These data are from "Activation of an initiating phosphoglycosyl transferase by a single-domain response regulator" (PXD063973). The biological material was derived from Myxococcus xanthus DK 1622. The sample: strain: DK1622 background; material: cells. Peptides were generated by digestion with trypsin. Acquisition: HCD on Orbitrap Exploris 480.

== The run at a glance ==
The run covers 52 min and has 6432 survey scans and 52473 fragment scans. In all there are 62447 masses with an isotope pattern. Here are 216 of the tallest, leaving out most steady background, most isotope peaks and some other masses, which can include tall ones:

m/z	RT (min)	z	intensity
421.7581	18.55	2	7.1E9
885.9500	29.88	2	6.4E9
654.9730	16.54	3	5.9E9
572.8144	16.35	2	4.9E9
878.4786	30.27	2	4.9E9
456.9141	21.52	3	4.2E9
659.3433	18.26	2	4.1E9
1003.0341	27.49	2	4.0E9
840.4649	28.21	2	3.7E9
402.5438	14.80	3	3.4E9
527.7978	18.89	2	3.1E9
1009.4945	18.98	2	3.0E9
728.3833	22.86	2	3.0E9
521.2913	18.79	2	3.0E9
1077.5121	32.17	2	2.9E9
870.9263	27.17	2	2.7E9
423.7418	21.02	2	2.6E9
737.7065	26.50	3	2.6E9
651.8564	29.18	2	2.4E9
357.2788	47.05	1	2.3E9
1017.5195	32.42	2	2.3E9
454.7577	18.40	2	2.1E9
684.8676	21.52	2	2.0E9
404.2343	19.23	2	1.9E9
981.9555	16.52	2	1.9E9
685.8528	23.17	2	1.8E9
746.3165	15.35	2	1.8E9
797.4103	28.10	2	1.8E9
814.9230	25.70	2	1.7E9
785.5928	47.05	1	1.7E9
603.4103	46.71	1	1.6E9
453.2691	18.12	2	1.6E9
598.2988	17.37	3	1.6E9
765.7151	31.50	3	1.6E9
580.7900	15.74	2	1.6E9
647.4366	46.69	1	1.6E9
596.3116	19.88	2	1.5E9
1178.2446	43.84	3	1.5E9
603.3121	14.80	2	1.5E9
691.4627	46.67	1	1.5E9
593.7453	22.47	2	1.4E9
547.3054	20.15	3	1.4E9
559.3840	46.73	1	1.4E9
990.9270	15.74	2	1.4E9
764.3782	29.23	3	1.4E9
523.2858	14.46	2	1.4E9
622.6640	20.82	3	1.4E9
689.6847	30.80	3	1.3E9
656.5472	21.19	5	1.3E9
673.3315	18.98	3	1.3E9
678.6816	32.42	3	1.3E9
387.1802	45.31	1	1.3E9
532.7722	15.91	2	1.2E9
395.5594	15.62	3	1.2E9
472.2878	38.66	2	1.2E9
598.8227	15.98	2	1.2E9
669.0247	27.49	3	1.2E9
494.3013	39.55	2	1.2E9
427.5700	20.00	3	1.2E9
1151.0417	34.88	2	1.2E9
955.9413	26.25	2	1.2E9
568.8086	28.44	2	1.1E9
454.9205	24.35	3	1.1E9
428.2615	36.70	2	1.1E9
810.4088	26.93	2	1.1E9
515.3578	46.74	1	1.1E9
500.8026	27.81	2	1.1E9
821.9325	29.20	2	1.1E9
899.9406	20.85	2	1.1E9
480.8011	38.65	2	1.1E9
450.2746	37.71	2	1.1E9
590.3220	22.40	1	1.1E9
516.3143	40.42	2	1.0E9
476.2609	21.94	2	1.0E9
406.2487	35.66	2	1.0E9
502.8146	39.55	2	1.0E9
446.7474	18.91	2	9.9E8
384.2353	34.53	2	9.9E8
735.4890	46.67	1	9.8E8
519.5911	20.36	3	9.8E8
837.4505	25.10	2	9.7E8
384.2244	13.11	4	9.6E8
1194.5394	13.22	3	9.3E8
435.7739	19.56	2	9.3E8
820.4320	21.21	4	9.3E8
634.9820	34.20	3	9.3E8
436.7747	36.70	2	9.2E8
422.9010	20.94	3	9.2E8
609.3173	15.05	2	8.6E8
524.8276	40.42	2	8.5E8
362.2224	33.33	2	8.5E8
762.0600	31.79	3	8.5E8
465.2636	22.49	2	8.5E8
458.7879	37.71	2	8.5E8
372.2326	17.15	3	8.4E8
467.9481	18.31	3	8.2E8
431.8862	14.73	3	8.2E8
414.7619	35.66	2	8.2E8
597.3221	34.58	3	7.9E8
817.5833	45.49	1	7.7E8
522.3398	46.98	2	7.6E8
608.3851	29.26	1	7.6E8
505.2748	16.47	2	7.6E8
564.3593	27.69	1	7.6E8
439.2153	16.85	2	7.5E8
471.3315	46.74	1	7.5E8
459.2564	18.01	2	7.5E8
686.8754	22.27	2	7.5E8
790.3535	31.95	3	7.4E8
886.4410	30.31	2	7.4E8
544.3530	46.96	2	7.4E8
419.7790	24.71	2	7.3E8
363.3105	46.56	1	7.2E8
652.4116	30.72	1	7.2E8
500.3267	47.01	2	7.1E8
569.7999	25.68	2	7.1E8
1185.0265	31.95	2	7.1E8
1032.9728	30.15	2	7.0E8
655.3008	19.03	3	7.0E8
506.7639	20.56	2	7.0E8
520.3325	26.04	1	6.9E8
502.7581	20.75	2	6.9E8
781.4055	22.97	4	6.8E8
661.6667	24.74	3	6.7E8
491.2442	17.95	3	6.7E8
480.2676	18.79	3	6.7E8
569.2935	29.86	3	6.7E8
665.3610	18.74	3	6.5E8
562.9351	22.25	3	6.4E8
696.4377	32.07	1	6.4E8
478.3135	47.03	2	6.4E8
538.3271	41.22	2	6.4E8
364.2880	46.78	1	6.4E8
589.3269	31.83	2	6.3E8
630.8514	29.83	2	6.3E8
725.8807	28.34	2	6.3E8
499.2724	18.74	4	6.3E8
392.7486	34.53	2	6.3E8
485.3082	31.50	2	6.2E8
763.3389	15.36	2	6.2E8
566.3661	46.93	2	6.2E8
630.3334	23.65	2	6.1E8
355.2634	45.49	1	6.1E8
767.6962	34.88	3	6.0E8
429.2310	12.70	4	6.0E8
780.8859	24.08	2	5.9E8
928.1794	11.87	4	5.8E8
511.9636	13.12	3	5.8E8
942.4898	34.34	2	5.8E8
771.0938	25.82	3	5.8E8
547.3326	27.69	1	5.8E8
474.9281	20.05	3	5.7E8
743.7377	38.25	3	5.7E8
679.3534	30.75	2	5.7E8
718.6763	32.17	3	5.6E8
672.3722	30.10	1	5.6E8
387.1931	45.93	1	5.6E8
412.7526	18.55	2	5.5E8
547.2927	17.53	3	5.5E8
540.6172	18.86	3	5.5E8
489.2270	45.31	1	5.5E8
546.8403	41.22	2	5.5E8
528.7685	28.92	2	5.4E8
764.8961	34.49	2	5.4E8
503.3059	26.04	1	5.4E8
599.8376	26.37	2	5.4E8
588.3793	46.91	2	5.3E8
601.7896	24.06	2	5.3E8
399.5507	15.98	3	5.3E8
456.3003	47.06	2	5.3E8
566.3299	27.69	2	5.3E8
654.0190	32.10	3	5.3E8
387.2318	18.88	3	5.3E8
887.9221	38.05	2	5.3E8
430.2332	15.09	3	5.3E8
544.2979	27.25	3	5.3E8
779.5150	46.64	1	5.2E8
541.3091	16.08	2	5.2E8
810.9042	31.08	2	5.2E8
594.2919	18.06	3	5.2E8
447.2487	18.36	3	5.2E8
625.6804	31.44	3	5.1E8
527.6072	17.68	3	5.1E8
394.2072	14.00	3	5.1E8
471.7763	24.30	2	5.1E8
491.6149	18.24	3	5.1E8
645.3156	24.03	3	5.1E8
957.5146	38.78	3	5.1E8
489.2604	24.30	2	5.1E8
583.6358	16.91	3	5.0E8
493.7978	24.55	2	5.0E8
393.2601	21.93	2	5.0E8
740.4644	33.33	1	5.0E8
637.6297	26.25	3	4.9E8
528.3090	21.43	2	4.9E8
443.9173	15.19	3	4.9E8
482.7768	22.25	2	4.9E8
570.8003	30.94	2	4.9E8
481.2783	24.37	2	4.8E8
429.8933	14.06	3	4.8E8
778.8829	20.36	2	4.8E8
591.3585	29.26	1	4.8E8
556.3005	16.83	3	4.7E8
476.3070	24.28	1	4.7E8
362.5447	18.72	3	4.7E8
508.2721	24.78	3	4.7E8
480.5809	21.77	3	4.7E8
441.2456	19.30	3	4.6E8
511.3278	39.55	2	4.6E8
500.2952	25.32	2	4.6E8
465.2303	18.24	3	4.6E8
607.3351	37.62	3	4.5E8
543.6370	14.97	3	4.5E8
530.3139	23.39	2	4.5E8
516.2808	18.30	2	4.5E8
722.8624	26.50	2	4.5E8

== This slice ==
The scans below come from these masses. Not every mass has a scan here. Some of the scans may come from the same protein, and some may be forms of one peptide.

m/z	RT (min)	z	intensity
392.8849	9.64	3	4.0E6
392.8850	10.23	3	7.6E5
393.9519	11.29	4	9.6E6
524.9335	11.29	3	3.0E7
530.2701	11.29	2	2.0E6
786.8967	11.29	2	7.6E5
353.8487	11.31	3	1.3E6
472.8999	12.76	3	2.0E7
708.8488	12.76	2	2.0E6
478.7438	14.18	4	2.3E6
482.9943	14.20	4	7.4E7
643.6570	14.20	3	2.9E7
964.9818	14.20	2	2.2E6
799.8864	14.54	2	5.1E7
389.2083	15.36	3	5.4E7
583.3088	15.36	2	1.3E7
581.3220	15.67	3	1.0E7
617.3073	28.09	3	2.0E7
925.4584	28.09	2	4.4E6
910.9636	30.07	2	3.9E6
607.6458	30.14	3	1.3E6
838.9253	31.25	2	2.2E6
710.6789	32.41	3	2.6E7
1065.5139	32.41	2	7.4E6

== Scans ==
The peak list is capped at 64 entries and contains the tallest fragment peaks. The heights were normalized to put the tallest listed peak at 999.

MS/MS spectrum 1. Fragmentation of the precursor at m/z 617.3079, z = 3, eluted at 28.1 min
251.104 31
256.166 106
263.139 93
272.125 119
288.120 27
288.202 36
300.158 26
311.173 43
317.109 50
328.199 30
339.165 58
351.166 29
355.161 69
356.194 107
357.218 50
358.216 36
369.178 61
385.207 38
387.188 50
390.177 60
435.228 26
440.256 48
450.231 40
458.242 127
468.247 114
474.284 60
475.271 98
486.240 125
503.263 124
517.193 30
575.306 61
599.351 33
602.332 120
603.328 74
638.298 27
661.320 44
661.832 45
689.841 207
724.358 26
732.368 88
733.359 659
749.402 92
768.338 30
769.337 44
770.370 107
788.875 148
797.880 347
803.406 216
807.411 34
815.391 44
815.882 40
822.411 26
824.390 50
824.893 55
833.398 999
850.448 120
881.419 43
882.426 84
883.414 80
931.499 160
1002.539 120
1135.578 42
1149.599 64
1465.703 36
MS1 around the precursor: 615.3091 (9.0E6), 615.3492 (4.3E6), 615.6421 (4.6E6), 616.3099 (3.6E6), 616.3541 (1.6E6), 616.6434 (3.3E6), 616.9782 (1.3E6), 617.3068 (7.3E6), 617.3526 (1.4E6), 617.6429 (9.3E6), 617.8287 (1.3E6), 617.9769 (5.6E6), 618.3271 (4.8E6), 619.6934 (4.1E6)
Interpretation: ALAESGGDFAKAEEWLR (firm, 99%)
Protein: Elongation factor Ts (tsf, Q1D1I0)
Fragment assignments:
251.104 31 ?
256.166 106 b3
263.139 93 ?
272.125 119 ?
288.120 27 int. AES
288.202 36 y2
300.158 26 ?
311.173 43 ?
317.109 50 int. SGGD
328.199 30 ?
339.165 58 ?
351.166 29 ?
355.161 69 ?
356.194 107 ?
357.218 50 ?
358.216 36 ?
369.178 61 ?
385.207 38 b4
387.188 50 ?
390.177 60 ?
435.228 26 ?
440.256 48 ?
450.231 40 ?
458.242 127 ?
468.247 114 ?
474.284 60 y3
475.271 98 ?
486.240 125 ?
503.263 124 ?
517.193 30 ?
575.306 61 y9²⁺
599.351 33 ?
602.332 120 ?
603.328 74 y4
638.298 27 ?
661.320 44 ?
661.832 45 ?
689.841 207 y12²⁺
724.358 26 y13-H2O²⁺
732.368 88 y5
733.359 659 y13²⁺
749.402 92 ?
768.338 30 ?
769.337 44 ?
770.370 107 ?
788.875 148 y14-H2O²⁺
797.880 347 y14²⁺
803.406 216 y6
807.411 34 ?
815.391 44 ?
815.882 40 ?
822.411 26 ?
824.390 50 y15-H2O²⁺
824.893 55 y15-H2O²⁺ 13C
833.398 999 y15²⁺
850.448 120 ?
881.419 43 y16-NH3²⁺
882.426 84 ?
883.414 80 ?
931.499 160 y7
1002.539 120 y8
1135.578 42 ?
1149.599 64 y9
1465.703 36 y13

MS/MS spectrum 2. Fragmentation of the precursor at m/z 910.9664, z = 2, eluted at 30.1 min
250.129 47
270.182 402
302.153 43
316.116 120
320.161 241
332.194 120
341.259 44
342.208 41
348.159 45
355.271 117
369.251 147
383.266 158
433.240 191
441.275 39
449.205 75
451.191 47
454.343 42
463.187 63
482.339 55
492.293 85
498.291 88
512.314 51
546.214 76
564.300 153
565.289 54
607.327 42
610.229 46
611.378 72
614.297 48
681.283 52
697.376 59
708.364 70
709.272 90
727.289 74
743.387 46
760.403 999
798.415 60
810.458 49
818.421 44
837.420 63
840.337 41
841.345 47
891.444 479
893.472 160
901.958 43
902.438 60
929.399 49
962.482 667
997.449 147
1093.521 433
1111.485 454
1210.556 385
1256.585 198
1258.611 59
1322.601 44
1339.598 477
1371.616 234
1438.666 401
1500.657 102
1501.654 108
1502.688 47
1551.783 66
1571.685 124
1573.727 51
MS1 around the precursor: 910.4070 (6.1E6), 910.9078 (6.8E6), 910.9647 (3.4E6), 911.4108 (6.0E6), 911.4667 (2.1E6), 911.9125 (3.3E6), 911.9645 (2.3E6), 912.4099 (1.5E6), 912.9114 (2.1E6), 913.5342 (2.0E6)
Interpretation: IGVIVEVNC[+57.0215]ETDFVAR (firm, 99%)
Protein: Elongation factor Ts (tsf, Q1D1I0)
Fragment assignments:
250.129 47 ?
270.182 402 b3
302.153 43 ?
316.116 120 ?
320.161 241 ?
332.194 120 ?
341.259 44 ?
342.208 41 ?
348.159 45 ?
355.271 117 a4
369.251 147 int. GVIV
383.266 158 b4
433.240 191 ?
441.275 39 int. VIVE
449.205 75 ?
451.191 47 ?
454.343 42 a5
463.187 63 ?
482.339 55 b5
492.293 85 y4
498.291 88 ?
512.314 51 ?
546.214 76 ?
564.300 153 ?
565.289 54 ?
607.327 42 y5
610.229 46 ?
611.378 72 b6
614.297 48 ?
681.283 52 ?
697.376 59 ?
708.364 70 y6
709.272 90 ?
727.289 74 ?
743.387 46 ?
760.403 999 ?
798.415 60 ?
810.458 49 ?
818.421 44 ?
837.420 63 y7
840.337 41 ?
841.345 47 ?
891.444 479 ?
893.472 160 ?
901.958 43 precursor-H2O²⁺
902.438 60 ?
929.399 49 ?
962.482 667 ?
997.449 147 y8
1093.521 433 ?
1111.485 454 y9
1210.556 385 y10
1256.585 198 ?
1258.611 59 ?
1322.601 44 ?
1339.598 477 y11
1371.616 234 ?
1438.666 401 y12
1500.657 102 ?
1501.654 108 ?
1502.688 47 ?
1551.783 66 ?
1571.685 124 ?
1573.727 51 ?
Probably co-isolated: TFAEDYMAMPVMTGQK [z=2] - b3 320.161, y3 332.194, y4 433.240, b4 449.205, y7 760.403, y8 891.444, y9 962.482, y10 1093.521, y11 1256.585, y12 1371.616, y13 1500.657, y14 1571.685

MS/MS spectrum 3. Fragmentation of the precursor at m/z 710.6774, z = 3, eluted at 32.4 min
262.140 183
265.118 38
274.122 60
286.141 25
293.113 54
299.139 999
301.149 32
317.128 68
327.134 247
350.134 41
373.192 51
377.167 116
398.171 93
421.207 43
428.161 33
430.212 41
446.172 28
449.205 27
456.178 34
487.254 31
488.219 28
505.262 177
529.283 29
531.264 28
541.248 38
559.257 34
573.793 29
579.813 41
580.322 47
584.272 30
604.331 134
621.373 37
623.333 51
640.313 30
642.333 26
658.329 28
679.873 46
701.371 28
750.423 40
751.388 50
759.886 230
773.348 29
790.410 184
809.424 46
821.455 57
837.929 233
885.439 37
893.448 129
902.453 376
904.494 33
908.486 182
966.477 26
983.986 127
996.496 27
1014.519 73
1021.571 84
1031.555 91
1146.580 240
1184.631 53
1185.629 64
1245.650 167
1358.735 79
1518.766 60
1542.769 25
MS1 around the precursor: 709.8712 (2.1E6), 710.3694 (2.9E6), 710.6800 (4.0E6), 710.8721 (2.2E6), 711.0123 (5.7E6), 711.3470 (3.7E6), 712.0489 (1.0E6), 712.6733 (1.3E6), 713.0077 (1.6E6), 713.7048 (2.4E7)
Interpretation: YYEGVC[+57.0215]LVDQLWVKDDK (firm, 99%)
Protein: Elongation factor Ts (tsf, Q1D1I0)
Fragment assignments:
262.140 183 y2
265.118 38 int. YE-CO
274.122 60 int. C[+57.0215]L
286.141 25 int. EGV
293.113 54 int. YE
299.139 999 a2
301.149 32 ?
317.128 68 int. GVC[+57.0215]
327.134 247 b2
350.134 41 int. YEG
373.192 51 int. VC[+57.0215]L
377.167 116 y3
398.171 93 ?
421.207 43 ?
428.161 33 ?
430.212 41 int. GVC[+57.0215]L
446.172 28 int. EGVC[+57.0215]
449.205 27 int. YEGV
456.178 34 b3
487.254 31 y4-H2O
488.219 28 int. C[+57.0215]LVD
505.262 177 y4
529.283 29 ?
531.264 28 ?
541.248 38 ?
559.257 34 ?
573.793 29 y9²⁺
579.813 41 ?
580.322 47 ?
584.272 30 ?
604.331 134 y5
621.373 37 ?
623.333 51 y10²⁺
640.313 30 ?
642.333 26 ?
658.329 28 ?
679.873 46 y11²⁺
701.371 28 ?
750.423 40 ?
751.388 50 ?
759.886 230 y12²⁺
773.348 29 ?
790.410 184 y6
809.424 46 y13²⁺
821.455 57 ?
837.929 233 y14²⁺
885.439 37 ?
893.448 129 y15-H2O²⁺
902.453 376 y15²⁺
904.494 33 ?
908.486 182 ?
966.477 26 ?
983.986 127 y16²⁺
996.496 27 ?
1014.519 73 y8-NH3
1021.571 84 ?
1031.555 91 y8
1146.580 240 y9
1184.631 53 ?
1185.629 64 ?
1245.650 167 y10
1358.735 79 y11
1518.766 60 y12
1542.769 25 ?
Probably co-isolated: AYYLSAEYLLGR [z=2] - b3 398.171, y5 621.373, y7 821.455, y8 908.486, y9 1021.571, y10 1184.631

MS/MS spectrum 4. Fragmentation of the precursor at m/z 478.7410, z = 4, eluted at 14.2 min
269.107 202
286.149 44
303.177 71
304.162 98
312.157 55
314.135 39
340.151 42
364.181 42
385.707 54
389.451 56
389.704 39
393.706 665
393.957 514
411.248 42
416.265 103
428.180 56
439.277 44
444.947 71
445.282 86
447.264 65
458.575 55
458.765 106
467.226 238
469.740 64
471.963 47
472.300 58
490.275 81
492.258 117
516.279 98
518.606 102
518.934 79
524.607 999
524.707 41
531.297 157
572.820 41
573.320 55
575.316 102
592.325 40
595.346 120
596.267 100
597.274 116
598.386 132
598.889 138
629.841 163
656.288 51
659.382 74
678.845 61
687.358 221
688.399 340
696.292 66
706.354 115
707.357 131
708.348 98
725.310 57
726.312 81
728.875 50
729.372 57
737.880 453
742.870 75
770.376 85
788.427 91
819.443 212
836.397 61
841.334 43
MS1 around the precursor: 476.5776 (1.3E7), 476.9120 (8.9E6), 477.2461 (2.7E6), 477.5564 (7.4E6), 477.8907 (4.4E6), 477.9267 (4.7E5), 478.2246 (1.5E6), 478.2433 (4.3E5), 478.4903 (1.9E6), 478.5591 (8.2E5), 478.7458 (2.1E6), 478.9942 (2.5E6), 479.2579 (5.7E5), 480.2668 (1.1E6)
Interpretation: no reliable match

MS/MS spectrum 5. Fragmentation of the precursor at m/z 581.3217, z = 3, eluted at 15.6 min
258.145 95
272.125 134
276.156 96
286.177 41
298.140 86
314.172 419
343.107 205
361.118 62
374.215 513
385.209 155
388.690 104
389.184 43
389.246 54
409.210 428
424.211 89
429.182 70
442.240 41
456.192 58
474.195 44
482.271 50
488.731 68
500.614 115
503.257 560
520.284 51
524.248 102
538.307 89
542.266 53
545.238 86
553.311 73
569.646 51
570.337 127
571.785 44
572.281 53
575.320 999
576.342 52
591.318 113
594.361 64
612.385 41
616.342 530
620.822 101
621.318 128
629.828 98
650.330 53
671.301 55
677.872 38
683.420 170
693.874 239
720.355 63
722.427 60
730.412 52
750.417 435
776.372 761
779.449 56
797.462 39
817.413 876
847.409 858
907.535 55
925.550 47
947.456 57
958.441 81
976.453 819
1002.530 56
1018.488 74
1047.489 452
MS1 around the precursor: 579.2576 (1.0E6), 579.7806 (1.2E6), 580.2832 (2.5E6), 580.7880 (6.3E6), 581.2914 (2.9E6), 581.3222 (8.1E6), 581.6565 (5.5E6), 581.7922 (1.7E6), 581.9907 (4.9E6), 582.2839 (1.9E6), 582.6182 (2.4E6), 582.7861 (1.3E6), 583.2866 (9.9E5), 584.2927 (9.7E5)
Interpretation: EILKQQGKPEAMLEK (tentative, 50%); or ELLKQQGKPEAMLEK (tentative, 50%)
I/L variants: identical fragment masses.
Protein: Elongation factor Ts (tsf, Q1D1I0)
Fragment assignments (top candidate):
258.145 95 y2-H2O
272.125 134 ?
276.156 96 y2
286.177 41 ?
298.140 86 int. PEA
314.172 419 ?
343.107 205 ?
361.118 62 ?
374.215 513 ?
385.209 155 ?
388.690 104 ?
389.184 43 ?
389.246 54 ?
409.210 428 y7²⁺
424.211 89 ?
429.182 70 int. PEAM
442.240 41 int. KQQG
456.192 58 ?
474.195 44 ?
482.271 50 ?
488.731 68 ?
500.614 115 y13³⁺
503.257 560 y4-NH3
520.284 51 y4
524.248 102 ?
538.307 89 y14³⁺
542.266 53 int. PEAML
545.238 86 ?
553.311 73 ?
569.646 51 ?
570.337 127 ?
571.785 44 ?
572.281 53 ?
575.320 999 precursor-H2O³⁺
576.342 52 ?
591.318 113 y5
594.361 64 b5-H2O
612.385 41 ?
616.342 530 ?
620.822 101 y11-H2O²⁺
621.318 128 y11-NH3²⁺
629.828 98 y11²⁺
650.330 53 ?
671.301 55 ?
677.872 38 ?
683.420 170 ?
693.874 239 y12²⁺
720.355 63 y6
722.427 60 b6-H2O
730.412 52 ?
750.417 435 y13²⁺
776.372 761 ?
779.449 56 b7-H2O
797.462 39 ?
817.413 876 y7
847.409 858 ?
907.535 55 b8-H2O
925.550 47 b8
947.456 57 ?
958.441 81 ?
976.453 819 ?
1002.530 56 y9
1018.488 74 ?
1047.489 452 ?
Probably co-isolated: IAEAC[+57.0215]LEGAAR [z=2] - b3 314.172, y4 374.215, b4 385.209, b5 545.238, y6 616.342, y7 776.372, y8 847.409, y9 976.453, y10 1047.489

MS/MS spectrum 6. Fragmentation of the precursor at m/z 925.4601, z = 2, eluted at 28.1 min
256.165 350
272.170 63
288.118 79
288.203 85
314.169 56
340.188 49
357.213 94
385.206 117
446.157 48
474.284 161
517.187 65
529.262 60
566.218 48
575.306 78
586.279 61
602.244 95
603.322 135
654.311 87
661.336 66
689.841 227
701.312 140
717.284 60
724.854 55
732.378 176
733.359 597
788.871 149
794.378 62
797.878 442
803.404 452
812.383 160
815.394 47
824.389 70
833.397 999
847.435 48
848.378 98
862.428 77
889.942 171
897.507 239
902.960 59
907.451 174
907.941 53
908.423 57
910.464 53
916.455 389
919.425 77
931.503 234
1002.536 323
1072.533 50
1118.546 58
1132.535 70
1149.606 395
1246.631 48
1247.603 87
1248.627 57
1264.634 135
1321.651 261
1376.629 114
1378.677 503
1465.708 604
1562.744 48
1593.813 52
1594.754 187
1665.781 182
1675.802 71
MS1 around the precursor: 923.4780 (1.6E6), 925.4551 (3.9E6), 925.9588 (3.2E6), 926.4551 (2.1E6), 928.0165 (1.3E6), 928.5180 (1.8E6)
Same neutral mass as scan 1, in a different charge state and at about the same time. Shared peaks include scan 1's y8, y9, y9²⁺, y12²⁺, y13, y13²⁺, y14²⁺ and y15²⁺.
Interpretation: ALAESGGDFAKAEEWLR (firm, 99%)
Protein: Elongation factor Ts (tsf, Q1D1I0)
Fragment assignments:
256.165 350 b3
272.170 63 ?
288.118 79 int. AES
288.203 85 y2
314.169 56 int. LAE
340.188 49 ?
357.213 94 a4
385.206 117 b4
446.157 48 ?
474.284 161 y3
517.187 65 ?
529.262 60 b6
566.218 48 ?
575.306 78 y9²⁺
586.279 61 b7
602.244 95 ?
603.322 135 y4
654.311 87 ?
661.336 66 y11²⁺
689.841 227 y12²⁺
701.312 140 b8
717.284 60 ?
724.854 55 y13-NH3²⁺
732.378 176 y5
733.359 597 y13²⁺
788.871 149 y14-H2O²⁺
794.378 62 ?
797.878 442 y14²⁺
803.404 452 y6
812.383 160 ?
815.394 47 ?
824.389 70 y15-H2O²⁺
833.397 999 y15²⁺
847.435 48 ?
848.378 98 b9
862.428 77 ?
889.942 171 y16²⁺
897.507 239 ?
902.960 59 ?
907.451 174 ?
907.941 53 ?
908.423 57 ?
910.464 53 ?
916.455 389 precursor-H2O²⁺
919.425 77 b10
931.503 234 y7
1002.536 323 y8
1072.533 50 ?
1118.546 58 b12
1132.535 70 ?
1149.606 395 y9
1246.631 48 y10-H2O
1247.603 87 b13
1248.627 57 ?
1264.634 135 y10
1321.651 261 y11
1376.629 114 b14
1378.677 503 y12
1465.708 604 y13
1562.744 48 ?
1593.813 52 ?
1594.754 187 y14
1665.781 182 y15
1675.802 71 b16

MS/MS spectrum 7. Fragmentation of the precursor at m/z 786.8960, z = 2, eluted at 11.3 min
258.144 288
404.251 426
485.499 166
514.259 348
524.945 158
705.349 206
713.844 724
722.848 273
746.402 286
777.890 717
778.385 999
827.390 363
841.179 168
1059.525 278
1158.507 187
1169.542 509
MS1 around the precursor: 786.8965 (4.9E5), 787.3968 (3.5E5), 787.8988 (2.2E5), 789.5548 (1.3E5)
Interpretation: REEVPTDNLDKEK (good, 90%)
Protein: Elongation factor Ts (tsf, Q1D1I0)
Fragment assignments:
258.144 288 y2-H2O
404.251 426 y3
485.499 166 ?
514.259 348 b4
524.945 158 ?
705.349 206 ?
713.844 724 b12²⁺
722.848 273 ?
746.402 286 y6
777.890 717 precursor-H2O²⁺
778.385 999 precursor-NH3²⁺
827.390 363 b7
841.179 168 ?
1059.525 278 y9
1158.507 187 ?
1169.542 509 b10

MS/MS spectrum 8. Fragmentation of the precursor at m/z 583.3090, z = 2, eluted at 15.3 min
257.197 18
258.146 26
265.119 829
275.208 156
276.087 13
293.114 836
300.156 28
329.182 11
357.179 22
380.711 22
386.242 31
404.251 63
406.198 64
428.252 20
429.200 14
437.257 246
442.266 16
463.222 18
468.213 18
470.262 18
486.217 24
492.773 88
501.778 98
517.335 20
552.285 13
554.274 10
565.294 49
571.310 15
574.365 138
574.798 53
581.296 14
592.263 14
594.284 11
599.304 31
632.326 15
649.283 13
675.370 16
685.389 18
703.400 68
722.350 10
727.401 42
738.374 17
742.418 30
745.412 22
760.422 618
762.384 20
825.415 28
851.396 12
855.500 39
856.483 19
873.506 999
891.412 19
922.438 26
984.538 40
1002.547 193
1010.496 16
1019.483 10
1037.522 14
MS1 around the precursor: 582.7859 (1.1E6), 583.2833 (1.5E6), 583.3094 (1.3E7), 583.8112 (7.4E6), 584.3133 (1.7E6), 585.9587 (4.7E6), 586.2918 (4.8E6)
Interpretation: YELGEGIEKK (firm, 99%)
Protein: Elongation factor Ts (tsf, Q1D1I0)
Fragment assignments:
257.197 18 y2-H2O
258.146 26 int. EK
265.119 829 a2
275.208 156 y2
276.087 13 ?
293.114 836 b2
300.156 28 int. ELG
329.182 11 ?
357.179 22 int. LGEG
380.711 22 y7²⁺
386.242 31 y3-H2O
404.251 63 y3
406.198 64 b3
428.252 20 y8-H2O²⁺
429.200 14 int. ELGE
437.257 246 y8²⁺
442.266 16 ?
463.222 18 b4
468.213 18 ?
470.262 18 ?
486.217 24 ?
492.773 88 y9-H2O²⁺
501.778 98 y9²⁺
517.335 20 y4
552.285 13 ?
554.274 10 ?
565.294 49 ?
571.310 15 ?
574.365 138 ?
574.798 53 precursor-NH3²⁺
581.296 14 ?
592.263 14 b5
594.284 11 ?
599.304 31 ?
632.326 15 ?
649.283 13 b6
675.370 16 ?
685.389 18 y6-H2O
703.400 68 y6
722.350 10 ?
727.401 42 ?
738.374 17 ?
742.418 30 y7-H2O
745.412 22 ?
760.422 618 y7
762.384 20 ?
825.415 28 ?
851.396 12 ?
855.500 39 y8-H2O
856.483 19 y8-NH3
873.506 999 y8
891.412 19 b8
922.438 26 ?
984.538 40 y9-H2O
1002.547 193 y9
1010.496 16 ?
1019.483 10 ?
1037.522 14 ?

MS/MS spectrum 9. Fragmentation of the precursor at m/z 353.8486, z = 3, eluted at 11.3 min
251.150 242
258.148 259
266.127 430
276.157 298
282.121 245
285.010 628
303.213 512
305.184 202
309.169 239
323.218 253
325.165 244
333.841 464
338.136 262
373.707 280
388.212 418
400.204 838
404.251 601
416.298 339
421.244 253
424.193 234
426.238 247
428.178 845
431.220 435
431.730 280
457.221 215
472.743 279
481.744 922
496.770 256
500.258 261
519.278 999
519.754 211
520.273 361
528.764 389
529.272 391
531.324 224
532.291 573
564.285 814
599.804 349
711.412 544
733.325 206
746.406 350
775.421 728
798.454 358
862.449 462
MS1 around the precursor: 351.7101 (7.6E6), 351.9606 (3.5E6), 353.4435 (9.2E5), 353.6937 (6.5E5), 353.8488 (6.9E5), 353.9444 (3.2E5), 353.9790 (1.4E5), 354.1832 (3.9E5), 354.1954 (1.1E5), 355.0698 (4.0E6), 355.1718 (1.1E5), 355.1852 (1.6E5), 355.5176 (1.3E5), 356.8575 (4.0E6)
Compared with scan 7, this peptide measures about 513.25 Da lighter. The two peak together, so the shorter may have broken off the longer in the ion source. Recurring here: that scan's y3 and y6. Shifted by that mass, divided by the ion's charge: scan 7's b12²⁺ to 457.221 (b8²⁺ here).
Interpretation: PTDNLDKEK (firm, 99%)
Protein: Elongation factor Ts (tsf, Q1D1I0)
Fragment assignments:
251.150 242 ?
258.148 259 y2-H2O
266.127 430 ?
276.157 298 y2
282.121 245 ?
285.010 628 ?
303.213 512 ?
305.184 202 ?
309.169 239 ?
323.218 253 ?
325.165 244 ?
333.841 464 ?
338.136 262 ?
373.707 280 y6²⁺
388.212 418 ?
400.204 838 ?
404.251 601 y3
416.298 339 ?
421.244 253 ?
424.193 234 ?
426.238 247 ?
428.178 845 b4
431.220 435 y7²⁺
431.730 280 ?
457.221 215 b8²⁺
472.743 279 y8-H2O²⁺
481.744 922 y8²⁺
496.770 256 ?
500.258 261 ?
519.278 999 y4
519.754 211 ?
520.273 361 ?
528.764 389 ?
529.272 391 ?
531.324 224 ?
532.291 573 ?
564.285 814 ?
599.804 349 ?
711.412 544 ?
733.325 206 ?
746.406 350 y6
775.421 728 ?
798.454 358 ?
862.449 462 ?

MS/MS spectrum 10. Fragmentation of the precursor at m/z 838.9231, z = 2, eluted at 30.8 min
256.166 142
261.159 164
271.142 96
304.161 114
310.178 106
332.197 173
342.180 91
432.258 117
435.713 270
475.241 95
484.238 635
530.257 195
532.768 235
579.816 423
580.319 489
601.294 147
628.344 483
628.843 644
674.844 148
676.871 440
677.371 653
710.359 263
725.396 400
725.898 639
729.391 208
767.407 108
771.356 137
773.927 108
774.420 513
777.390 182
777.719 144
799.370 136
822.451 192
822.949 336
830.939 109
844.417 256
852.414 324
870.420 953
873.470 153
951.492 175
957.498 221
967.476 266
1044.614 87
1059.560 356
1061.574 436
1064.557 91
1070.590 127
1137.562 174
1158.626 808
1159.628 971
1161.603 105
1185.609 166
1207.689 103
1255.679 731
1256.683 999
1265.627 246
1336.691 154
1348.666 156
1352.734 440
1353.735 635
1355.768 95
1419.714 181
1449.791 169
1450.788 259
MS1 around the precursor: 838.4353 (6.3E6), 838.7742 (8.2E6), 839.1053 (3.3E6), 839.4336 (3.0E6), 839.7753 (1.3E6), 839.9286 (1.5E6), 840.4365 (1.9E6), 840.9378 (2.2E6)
Interpretation: no confident match
Some peaks fit a peptide that may have been co-isolated: VVGLDGEEAPPPPPPPAQGITAFTR [z=3] - b3 256.166, b9 870.420, b10 967.476, y10 1061.574, y11 1158.626, y12 1255.679, y13 1352.734, y14 1449.791

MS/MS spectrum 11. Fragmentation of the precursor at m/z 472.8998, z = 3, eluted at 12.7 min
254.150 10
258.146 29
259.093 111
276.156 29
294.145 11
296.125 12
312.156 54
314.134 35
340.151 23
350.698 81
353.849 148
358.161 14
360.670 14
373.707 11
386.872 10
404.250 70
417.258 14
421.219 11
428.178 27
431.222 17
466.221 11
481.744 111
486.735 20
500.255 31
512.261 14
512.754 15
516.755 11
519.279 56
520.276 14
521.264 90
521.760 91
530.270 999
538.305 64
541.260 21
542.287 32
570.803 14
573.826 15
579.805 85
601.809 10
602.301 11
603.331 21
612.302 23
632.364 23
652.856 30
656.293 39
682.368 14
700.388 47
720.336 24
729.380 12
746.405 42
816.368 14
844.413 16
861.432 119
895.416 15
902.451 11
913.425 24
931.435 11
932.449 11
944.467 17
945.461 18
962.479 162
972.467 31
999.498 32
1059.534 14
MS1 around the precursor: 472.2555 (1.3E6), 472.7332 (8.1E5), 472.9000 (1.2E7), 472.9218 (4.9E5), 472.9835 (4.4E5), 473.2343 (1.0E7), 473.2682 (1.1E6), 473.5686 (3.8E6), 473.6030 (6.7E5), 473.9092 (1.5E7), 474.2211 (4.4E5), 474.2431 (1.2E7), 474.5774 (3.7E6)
Relative to scan 7, this peptide measures about 156.10 Da lighter. The peaks in common include scan 7's y3, y6 and y9. Shifted by that mass: that scan's b4 to 358.161 (b3 here).
Interpretation: EEVPTDNLDKEK (firm, 99%)
Protein: Elongation factor Ts (tsf, Q1D1I0)
Fragment assignments:
254.150 10 ?
258.146 29 y2-H2O
259.093 111 b2
276.156 29 y2
294.145 11 ?
296.125 12 int. PTD-H2O
312.156 54 ?
314.134 35 int. PTD
340.151 23 b3-H2O
350.698 81 ?
353.849 148 y9³⁺
358.161 14 b3
360.670 14 ?
373.707 11 y6²⁺
386.872 10 y10³⁺
404.250 70 y3
417.258 14 ?
421.219 11 ?
428.178 27 int. PTDN
431.222 17 y7²⁺
466.221 11 ?
481.744 111 y8²⁺
486.735 20 ?
500.255 31 ?
512.261 14 ?
512.754 15 ?
516.755 11 ?
519.279 56 y4
520.276 14 ?
521.264 90 y9-H2O²⁺
521.760 91 y9-NH3²⁺
530.270 999 y9²⁺
538.305 64 ?
541.260 21 int. PTDNL
542.287 32 ?
570.803 14 y10-H2O²⁺
573.826 15 ?
579.805 85 y10²⁺
601.809 10 ?
602.301 11 ?
603.331 21 ?
612.302 23 ?
632.364 23 y5
652.856 30 ?
656.293 39 int. PTDNLD
682.368 14 ?
700.388 47 ?
720.336 24 ?
729.380 12 y6-NH3
746.405 42 y6
816.368 14 ?
844.413 16 y7-NH3
861.432 119 y7
895.416 15 ?
902.451 11 ?
913.425 24 ?
931.435 11 ?
932.449 11 ?
944.467 17 y8-H2O
945.461 18 y8-NH3
962.479 162 y8
972.467 31 ?
999.498 32 ?
1059.534 14 y9

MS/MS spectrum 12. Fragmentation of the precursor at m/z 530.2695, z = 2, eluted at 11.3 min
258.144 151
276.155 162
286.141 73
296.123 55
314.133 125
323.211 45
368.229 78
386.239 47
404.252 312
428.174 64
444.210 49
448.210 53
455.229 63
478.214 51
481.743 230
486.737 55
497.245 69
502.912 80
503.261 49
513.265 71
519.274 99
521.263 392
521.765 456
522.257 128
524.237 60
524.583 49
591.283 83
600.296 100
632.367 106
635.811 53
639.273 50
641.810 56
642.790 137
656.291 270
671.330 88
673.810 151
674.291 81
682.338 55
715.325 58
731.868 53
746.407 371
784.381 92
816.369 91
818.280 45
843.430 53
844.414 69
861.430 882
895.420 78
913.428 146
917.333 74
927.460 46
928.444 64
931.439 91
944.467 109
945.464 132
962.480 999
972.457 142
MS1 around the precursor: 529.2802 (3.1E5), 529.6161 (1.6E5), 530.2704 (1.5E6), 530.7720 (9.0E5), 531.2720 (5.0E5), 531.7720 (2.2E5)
Same neutral mass as scan 9, in a different charge state and at about the same time. Recurring here: scan 9's b4, y2, y3, y4, y6 and y8²⁺.
Interpretation: PTDNLDKEK (firm, 99%)
Protein: Elongation factor Ts (tsf, Q1D1I0)
Fragment assignments:
258.144 151 y2-H2O
276.155 162 y2
286.141 73 a3
296.123 55 b3-H2O
314.133 125 b3
323.211 45 ?
368.229 78 ?
386.239 47 y3-H2O
404.252 312 y3
428.174 64 b4
444.210 49 int. TDNL
448.210 53 b8-H2O²⁺
455.229 63 ?
478.214 51 ?
481.743 230 y8²⁺
486.737 55 ?
497.245 69 ?
502.912 80 ?
503.261 49 ?
513.265 71 ?
519.274 99 y4
521.263 392 precursor-H2O²⁺
521.765 456 precursor-NH3²⁺
522.257 128 ?
524.237 60 b5-NH3
524.583 49 ?
591.283 83 ?
600.296 100 ?
632.367 106 y5
635.811 53 ?
639.273 50 b6-NH3
641.810 56 ?
642.790 137 ?
656.291 270 b6
671.330 88 ?
673.810 151 ?
674.291 81 ?
682.338 55 ?
715.325 58 ?
731.868 53 ?
746.407 371 y6
784.381 92 b7
816.369 91 ?
818.280 45 ?
843.430 53 y7-H2O
844.414 69 y7-NH3
861.430 882 y7
895.420 78 b8-H2O
913.428 146 b8
917.333 74 ?
927.460 46 ?
928.444 64 ?
931.439 91 ?
944.467 109 y8-H2O
945.464 132 y8-NH3
962.480 999 y8
972.457 142 ?

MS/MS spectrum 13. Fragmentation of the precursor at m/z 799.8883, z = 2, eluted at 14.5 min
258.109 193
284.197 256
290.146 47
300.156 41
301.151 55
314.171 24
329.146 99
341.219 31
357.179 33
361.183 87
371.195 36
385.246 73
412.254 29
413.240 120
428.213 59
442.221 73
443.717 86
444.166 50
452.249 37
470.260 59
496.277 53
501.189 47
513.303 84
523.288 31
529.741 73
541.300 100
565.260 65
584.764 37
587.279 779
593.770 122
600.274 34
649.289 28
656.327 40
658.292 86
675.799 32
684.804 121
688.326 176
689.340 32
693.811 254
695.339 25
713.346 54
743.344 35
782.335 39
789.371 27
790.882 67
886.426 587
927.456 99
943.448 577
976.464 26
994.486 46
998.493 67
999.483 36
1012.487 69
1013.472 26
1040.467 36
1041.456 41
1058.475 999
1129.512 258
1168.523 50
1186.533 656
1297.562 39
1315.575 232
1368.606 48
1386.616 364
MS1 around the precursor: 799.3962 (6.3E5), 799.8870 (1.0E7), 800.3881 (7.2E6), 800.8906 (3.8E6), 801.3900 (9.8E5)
Interpretation: unknown
Some peaks fit a peptide that may have been co-isolated: LVAEGANGPTTPEADR [z=2] - b3 284.197, y2 290.146, y3 361.183, b4 413.240, b5 470.260, b6 541.300, y5 587.279, y6 688.326, y7 789.371, y8 886.426, y9 943.448

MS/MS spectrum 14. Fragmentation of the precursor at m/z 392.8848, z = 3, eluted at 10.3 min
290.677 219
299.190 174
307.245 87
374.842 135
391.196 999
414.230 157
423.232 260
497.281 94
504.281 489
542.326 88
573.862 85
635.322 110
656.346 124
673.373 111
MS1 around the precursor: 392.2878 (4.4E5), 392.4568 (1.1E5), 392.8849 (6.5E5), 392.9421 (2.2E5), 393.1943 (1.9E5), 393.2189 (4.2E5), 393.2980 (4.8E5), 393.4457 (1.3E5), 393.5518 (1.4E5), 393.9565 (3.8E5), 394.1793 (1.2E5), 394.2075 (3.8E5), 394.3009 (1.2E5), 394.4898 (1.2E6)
Interpretation: KKVGEMISER (good, 90%)
Protein: Elongation factor Ts (tsf, Q1D1I0)
Fragment assignments:
290.677 219 ?
299.190 174 ?
307.245 87 ?
374.842 135 ?
391.196 999 y3
414.230 157 ?
423.232 260 ?
497.281 94 ?
504.281 489 y4
542.326 88 ?
573.862 85 ?
635.322 110 y5
656.346 124 b6-NH3
673.373 111 b6

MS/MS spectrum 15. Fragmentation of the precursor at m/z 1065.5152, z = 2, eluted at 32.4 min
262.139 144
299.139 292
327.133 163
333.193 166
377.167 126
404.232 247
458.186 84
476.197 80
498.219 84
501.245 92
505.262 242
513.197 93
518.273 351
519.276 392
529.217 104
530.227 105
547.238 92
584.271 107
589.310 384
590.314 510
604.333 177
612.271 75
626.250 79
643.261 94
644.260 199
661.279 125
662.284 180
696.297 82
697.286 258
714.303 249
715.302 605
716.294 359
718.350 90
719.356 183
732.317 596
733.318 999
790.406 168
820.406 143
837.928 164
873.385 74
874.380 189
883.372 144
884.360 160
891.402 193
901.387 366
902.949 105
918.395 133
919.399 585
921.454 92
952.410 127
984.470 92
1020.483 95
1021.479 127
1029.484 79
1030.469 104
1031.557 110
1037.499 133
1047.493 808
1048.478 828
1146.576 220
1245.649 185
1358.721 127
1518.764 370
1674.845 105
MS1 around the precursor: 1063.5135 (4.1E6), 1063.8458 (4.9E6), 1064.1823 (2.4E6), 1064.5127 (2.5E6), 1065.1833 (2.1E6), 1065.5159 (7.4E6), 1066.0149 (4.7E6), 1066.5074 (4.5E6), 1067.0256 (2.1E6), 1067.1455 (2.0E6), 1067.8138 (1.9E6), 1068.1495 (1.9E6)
The same neutral mass as scan 3, in a different charge state and at about the same time. Shared peaks include that scan's y5, y6, y8, y9, y10, y11, y12 and y14²⁺.
Interpretation: YYEGVC[+57.0215]LVDQLWVKDDK (firm, 99%)
Protein: Elongation factor Ts (tsf, Q1D1I0)
Fragment assignments:
262.139 144 y2
299.139 292 a2
327.133 163 b2
333.193 166 ?
377.167 126 y3
404.232 247 ?
458.186 84 ?
476.197 80 ?
498.219 84 ?
501.245 92 ?
505.262 242 y4
513.197 93 b4
518.273 351 ?
519.276 392 ?
529.217 104 ?
530.227 105 ?
547.238 92 ?
584.271 107 a5
589.310 384 ?
590.314 510 ?
604.333 177 y5
612.271 75 b5
626.250 79 ?
643.261 94 ?
644.260 199 ?
661.279 125 ?
662.284 180 ?
696.297 82 ?
697.286 258 ?
714.303 249 ?
715.302 605 ?
716.294 359 ?
718.350 90 ?
719.356 183 ?
732.317 596 ?
733.318 999 ?
790.406 168 y6
820.406 143 ?
837.928 164 y14²⁺
873.385 74 ?
874.380 189 ?
883.372 144 ?
884.360 160 ?
891.402 193 ?
901.387 366 ?
902.949 105 ?
918.395 133 ?
919.399 585 ?
921.454 92 ?
952.410 127 ?
984.470 92 ?
1020.483 95 ?
1021.479 127 ?
1029.484 79 ?
1030.469 104 ?
1031.557 110 y8
1037.499 133 ?
1047.493 808 ?
1048.478 828 ?
1146.576 220 y9
1245.649 185 y10
1358.721 127 y11
1518.764 370 y12
1674.845 105 y14

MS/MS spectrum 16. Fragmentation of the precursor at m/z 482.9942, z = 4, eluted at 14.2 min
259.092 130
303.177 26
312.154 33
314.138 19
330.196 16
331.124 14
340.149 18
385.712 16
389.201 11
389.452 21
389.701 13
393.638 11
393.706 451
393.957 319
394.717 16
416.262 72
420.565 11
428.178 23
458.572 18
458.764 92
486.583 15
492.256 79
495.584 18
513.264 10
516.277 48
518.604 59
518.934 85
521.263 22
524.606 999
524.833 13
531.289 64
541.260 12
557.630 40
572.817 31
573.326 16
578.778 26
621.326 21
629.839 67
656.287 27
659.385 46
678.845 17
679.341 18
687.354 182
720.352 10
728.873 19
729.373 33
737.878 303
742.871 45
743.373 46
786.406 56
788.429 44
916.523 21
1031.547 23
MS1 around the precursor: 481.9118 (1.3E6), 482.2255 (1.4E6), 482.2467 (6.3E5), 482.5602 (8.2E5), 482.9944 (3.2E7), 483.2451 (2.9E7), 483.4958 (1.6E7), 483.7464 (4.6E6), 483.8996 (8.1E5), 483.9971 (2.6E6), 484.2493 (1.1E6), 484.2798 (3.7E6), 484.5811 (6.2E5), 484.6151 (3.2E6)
Relative to scan 11, the neutral mass is about 512.27 Da heavier. The peaks in common include that scan's b2. Moved by the same mass, divided by the ion's charge: that scan's y2 to 788.429 (y6 here), y3 to 916.523 (y7 here), y4 to 1031.547 (y8 here), y6²⁺ to 629.839 (y10²⁺ here), y7²⁺ to 687.354 (y11²⁺ here).
Interpretation: EEVPTDNLDKEKDIQR (firm, 99%)
Protein: Elongation factor Ts (tsf, Q1D1I0)
Fragment assignments:
259.092 130 b2
303.177 26 y2
312.154 33 ?
314.138 19 ?
330.196 16 y5²⁺
331.124 14 int. TDN
340.149 18 b3-H2O
385.712 16 y6-H2O²⁺
389.201 11 ?
389.452 21 ?
389.701 13 ?
393.638 11 ?
393.706 451 y13⁴⁺
393.957 319 y13⁴⁺ 13C
394.717 16 y6²⁺
416.262 72 y3
420.565 11 ?
428.178 23 int. PTDN
458.572 18 y11³⁺
458.764 92 y7²⁺
486.583 15 ?
492.256 79 y12³⁺
495.584 18 ?
513.264 10 ?
516.277 48 y8²⁺
518.604 59 ?
518.934 85 ?
521.263 22 ?
524.606 999 y13³⁺
524.833 13 ?
531.289 64 y4
541.260 12 int. PTDNL
557.630 40 y14³⁺
572.817 31 y9²⁺
573.326 16 ?
578.778 26 ?
621.326 21 y10-NH3²⁺
629.839 67 y10²⁺
656.287 27 int. PTDNLD
659.385 46 y5
678.845 17 y11-NH3²⁺
679.341 18 y11-NH3²⁺ 13C
687.354 182 y11²⁺
720.352 10 ?
728.873 19 y12-H2O²⁺
729.373 33 y12-H2O²⁺ 13C
737.878 303 y12²⁺
742.871 45 ?
743.373 46 ?
786.406 56 y13²⁺
788.429 44 y6
916.523 21 y7
1031.547 23 y8

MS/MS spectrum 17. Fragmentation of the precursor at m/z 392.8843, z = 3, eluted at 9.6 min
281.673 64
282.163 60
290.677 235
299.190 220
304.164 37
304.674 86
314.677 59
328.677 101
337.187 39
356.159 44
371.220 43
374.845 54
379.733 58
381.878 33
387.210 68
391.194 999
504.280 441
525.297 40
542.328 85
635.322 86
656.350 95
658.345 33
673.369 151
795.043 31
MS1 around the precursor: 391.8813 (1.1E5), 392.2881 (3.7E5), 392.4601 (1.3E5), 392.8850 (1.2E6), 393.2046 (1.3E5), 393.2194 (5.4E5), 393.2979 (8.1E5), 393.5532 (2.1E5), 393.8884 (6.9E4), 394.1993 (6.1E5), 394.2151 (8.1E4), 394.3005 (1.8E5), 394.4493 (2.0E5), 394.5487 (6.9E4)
The same precursor as scan 14. Recurring here: that scan's b6, y3, y4 and y5.
Interpretation: KKVGEMISER (good, 90%)
Protein: Elongation factor Ts (tsf, Q1D1I0)
Fragment assignments:
281.673 64 ?
282.163 60 ?
290.677 235 ?
299.190 220 ?
304.164 37 y2
304.674 86 ?
314.677 59 ?
328.677 101 b6-NH3²⁺
337.187 39 b6²⁺
356.159 44 ?
371.220 43 ?
374.845 54 ?
379.733 58 ?
381.878 33 ?
387.210 68 precursor-NH3³⁺
391.194 999 y3
504.280 441 y4
525.297 40 b5-NH3
542.328 85 b5
635.322 86 y5
656.350 95 b6-NH3
658.345 33 ?
673.369 151 b6
795.043 31 ?

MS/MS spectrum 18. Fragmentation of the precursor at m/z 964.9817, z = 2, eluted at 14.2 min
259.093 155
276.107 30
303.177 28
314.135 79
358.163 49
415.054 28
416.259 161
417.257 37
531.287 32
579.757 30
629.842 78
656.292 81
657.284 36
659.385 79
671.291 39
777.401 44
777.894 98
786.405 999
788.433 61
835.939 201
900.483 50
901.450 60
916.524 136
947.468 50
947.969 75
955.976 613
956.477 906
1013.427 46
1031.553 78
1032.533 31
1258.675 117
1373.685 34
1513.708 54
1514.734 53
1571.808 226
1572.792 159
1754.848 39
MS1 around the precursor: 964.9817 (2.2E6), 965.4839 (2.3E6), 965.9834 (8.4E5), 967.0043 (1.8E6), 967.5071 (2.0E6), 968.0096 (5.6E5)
Same neutral mass as scan 16, in a different charge state and at about the same time. Recurring here: that scan's y3, y4, y5, y6, y7, y8, y10²⁺ and y13²⁺.
Interpretation: EEVPTDNLDKEKDIQR (firm, 99%)
Protein: Elongation factor Ts (tsf, Q1D1I0)
Fragment assignments:
259.093 155 b2
276.107 30 ?
303.177 28 y2
314.135 79 int. PTD
358.163 49 b3
415.054 28 ?
416.259 161 y3
417.257 37 ?
531.287 32 y4
579.757 30 ?
629.842 78 y10²⁺
656.292 81 int. PTDNLD
657.284 36 ?
659.385 79 y5
671.291 39 b6
777.401 44 y13-H2O²⁺
777.894 98 y13-NH3²⁺
786.405 999 y13²⁺
788.433 61 y6
835.939 201 y14²⁺
900.483 50 ?
901.450 60 ?
916.524 136 y7
947.468 50 ?
947.969 75 ?
955.976 613 precursor-H2O²⁺
956.477 906 precursor-NH3²⁺
1013.427 46 b9
1031.553 78 y8
1032.533 31 ?
1258.675 117 y10
1373.685 34 y11
1513.708 54 b13
1514.734 53 ?
1571.808 226 y13
1572.792 159 ?
1754.848 39 b15

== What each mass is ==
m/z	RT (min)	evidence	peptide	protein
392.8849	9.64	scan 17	KKVGEMISER	tsf
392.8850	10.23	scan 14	KKVGEMISER	tsf
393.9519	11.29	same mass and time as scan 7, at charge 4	REEVPTDNLDKEK	tsf
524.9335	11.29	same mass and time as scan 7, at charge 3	REEVPTDNLDKEK	tsf
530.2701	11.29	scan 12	PTDNLDKEK	tsf
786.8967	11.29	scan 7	REEVPTDNLDKEK	tsf
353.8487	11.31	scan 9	PTDNLDKEK	tsf
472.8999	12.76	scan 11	EEVPTDNLDKEK	tsf
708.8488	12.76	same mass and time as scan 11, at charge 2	EEVPTDNLDKEK	tsf
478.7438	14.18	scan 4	unknown	-
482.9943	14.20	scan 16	EEVPTDNLDKEKDIQR	tsf
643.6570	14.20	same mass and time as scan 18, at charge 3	EEVPTDNLDKEKDIQR	tsf
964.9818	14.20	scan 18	EEVPTDNLDKEKDIQR	tsf
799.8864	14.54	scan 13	unknown	-
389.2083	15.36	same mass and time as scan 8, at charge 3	YELGEGIEKK	tsf
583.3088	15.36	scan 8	YELGEGIEKK	tsf
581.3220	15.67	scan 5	EILKQQGKPEAMLEK (I or L uncertain)	tsf
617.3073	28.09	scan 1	ALAESGGDFAKAEEWLR	tsf
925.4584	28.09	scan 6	ALAESGGDFAKAEEWLR	tsf
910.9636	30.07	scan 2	IGVIVEVNC[+57.0215]ETDFVAR	tsf
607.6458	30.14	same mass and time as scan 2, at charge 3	IGVIVEVNC[+57.0215]ETDFVAR	tsf
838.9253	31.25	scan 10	unknown	-
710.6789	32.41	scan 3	YYEGVC[+57.0215]LVDQLWVKDDK	tsf
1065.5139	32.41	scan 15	YYEGVC[+57.0215]LVDQLWVKDDK	tsf

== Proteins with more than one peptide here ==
- Scans 1, 2, 3, 5, 6, 7, 8, 9, 11, 12, 14, 15, 16, 17 and 18: 10 peptides of Elongation factor Ts (tsf, Q1D1I0). These scans cover residues 26-42, 71-86, 111-142, 151-177 and 193-202 of its 217 residues.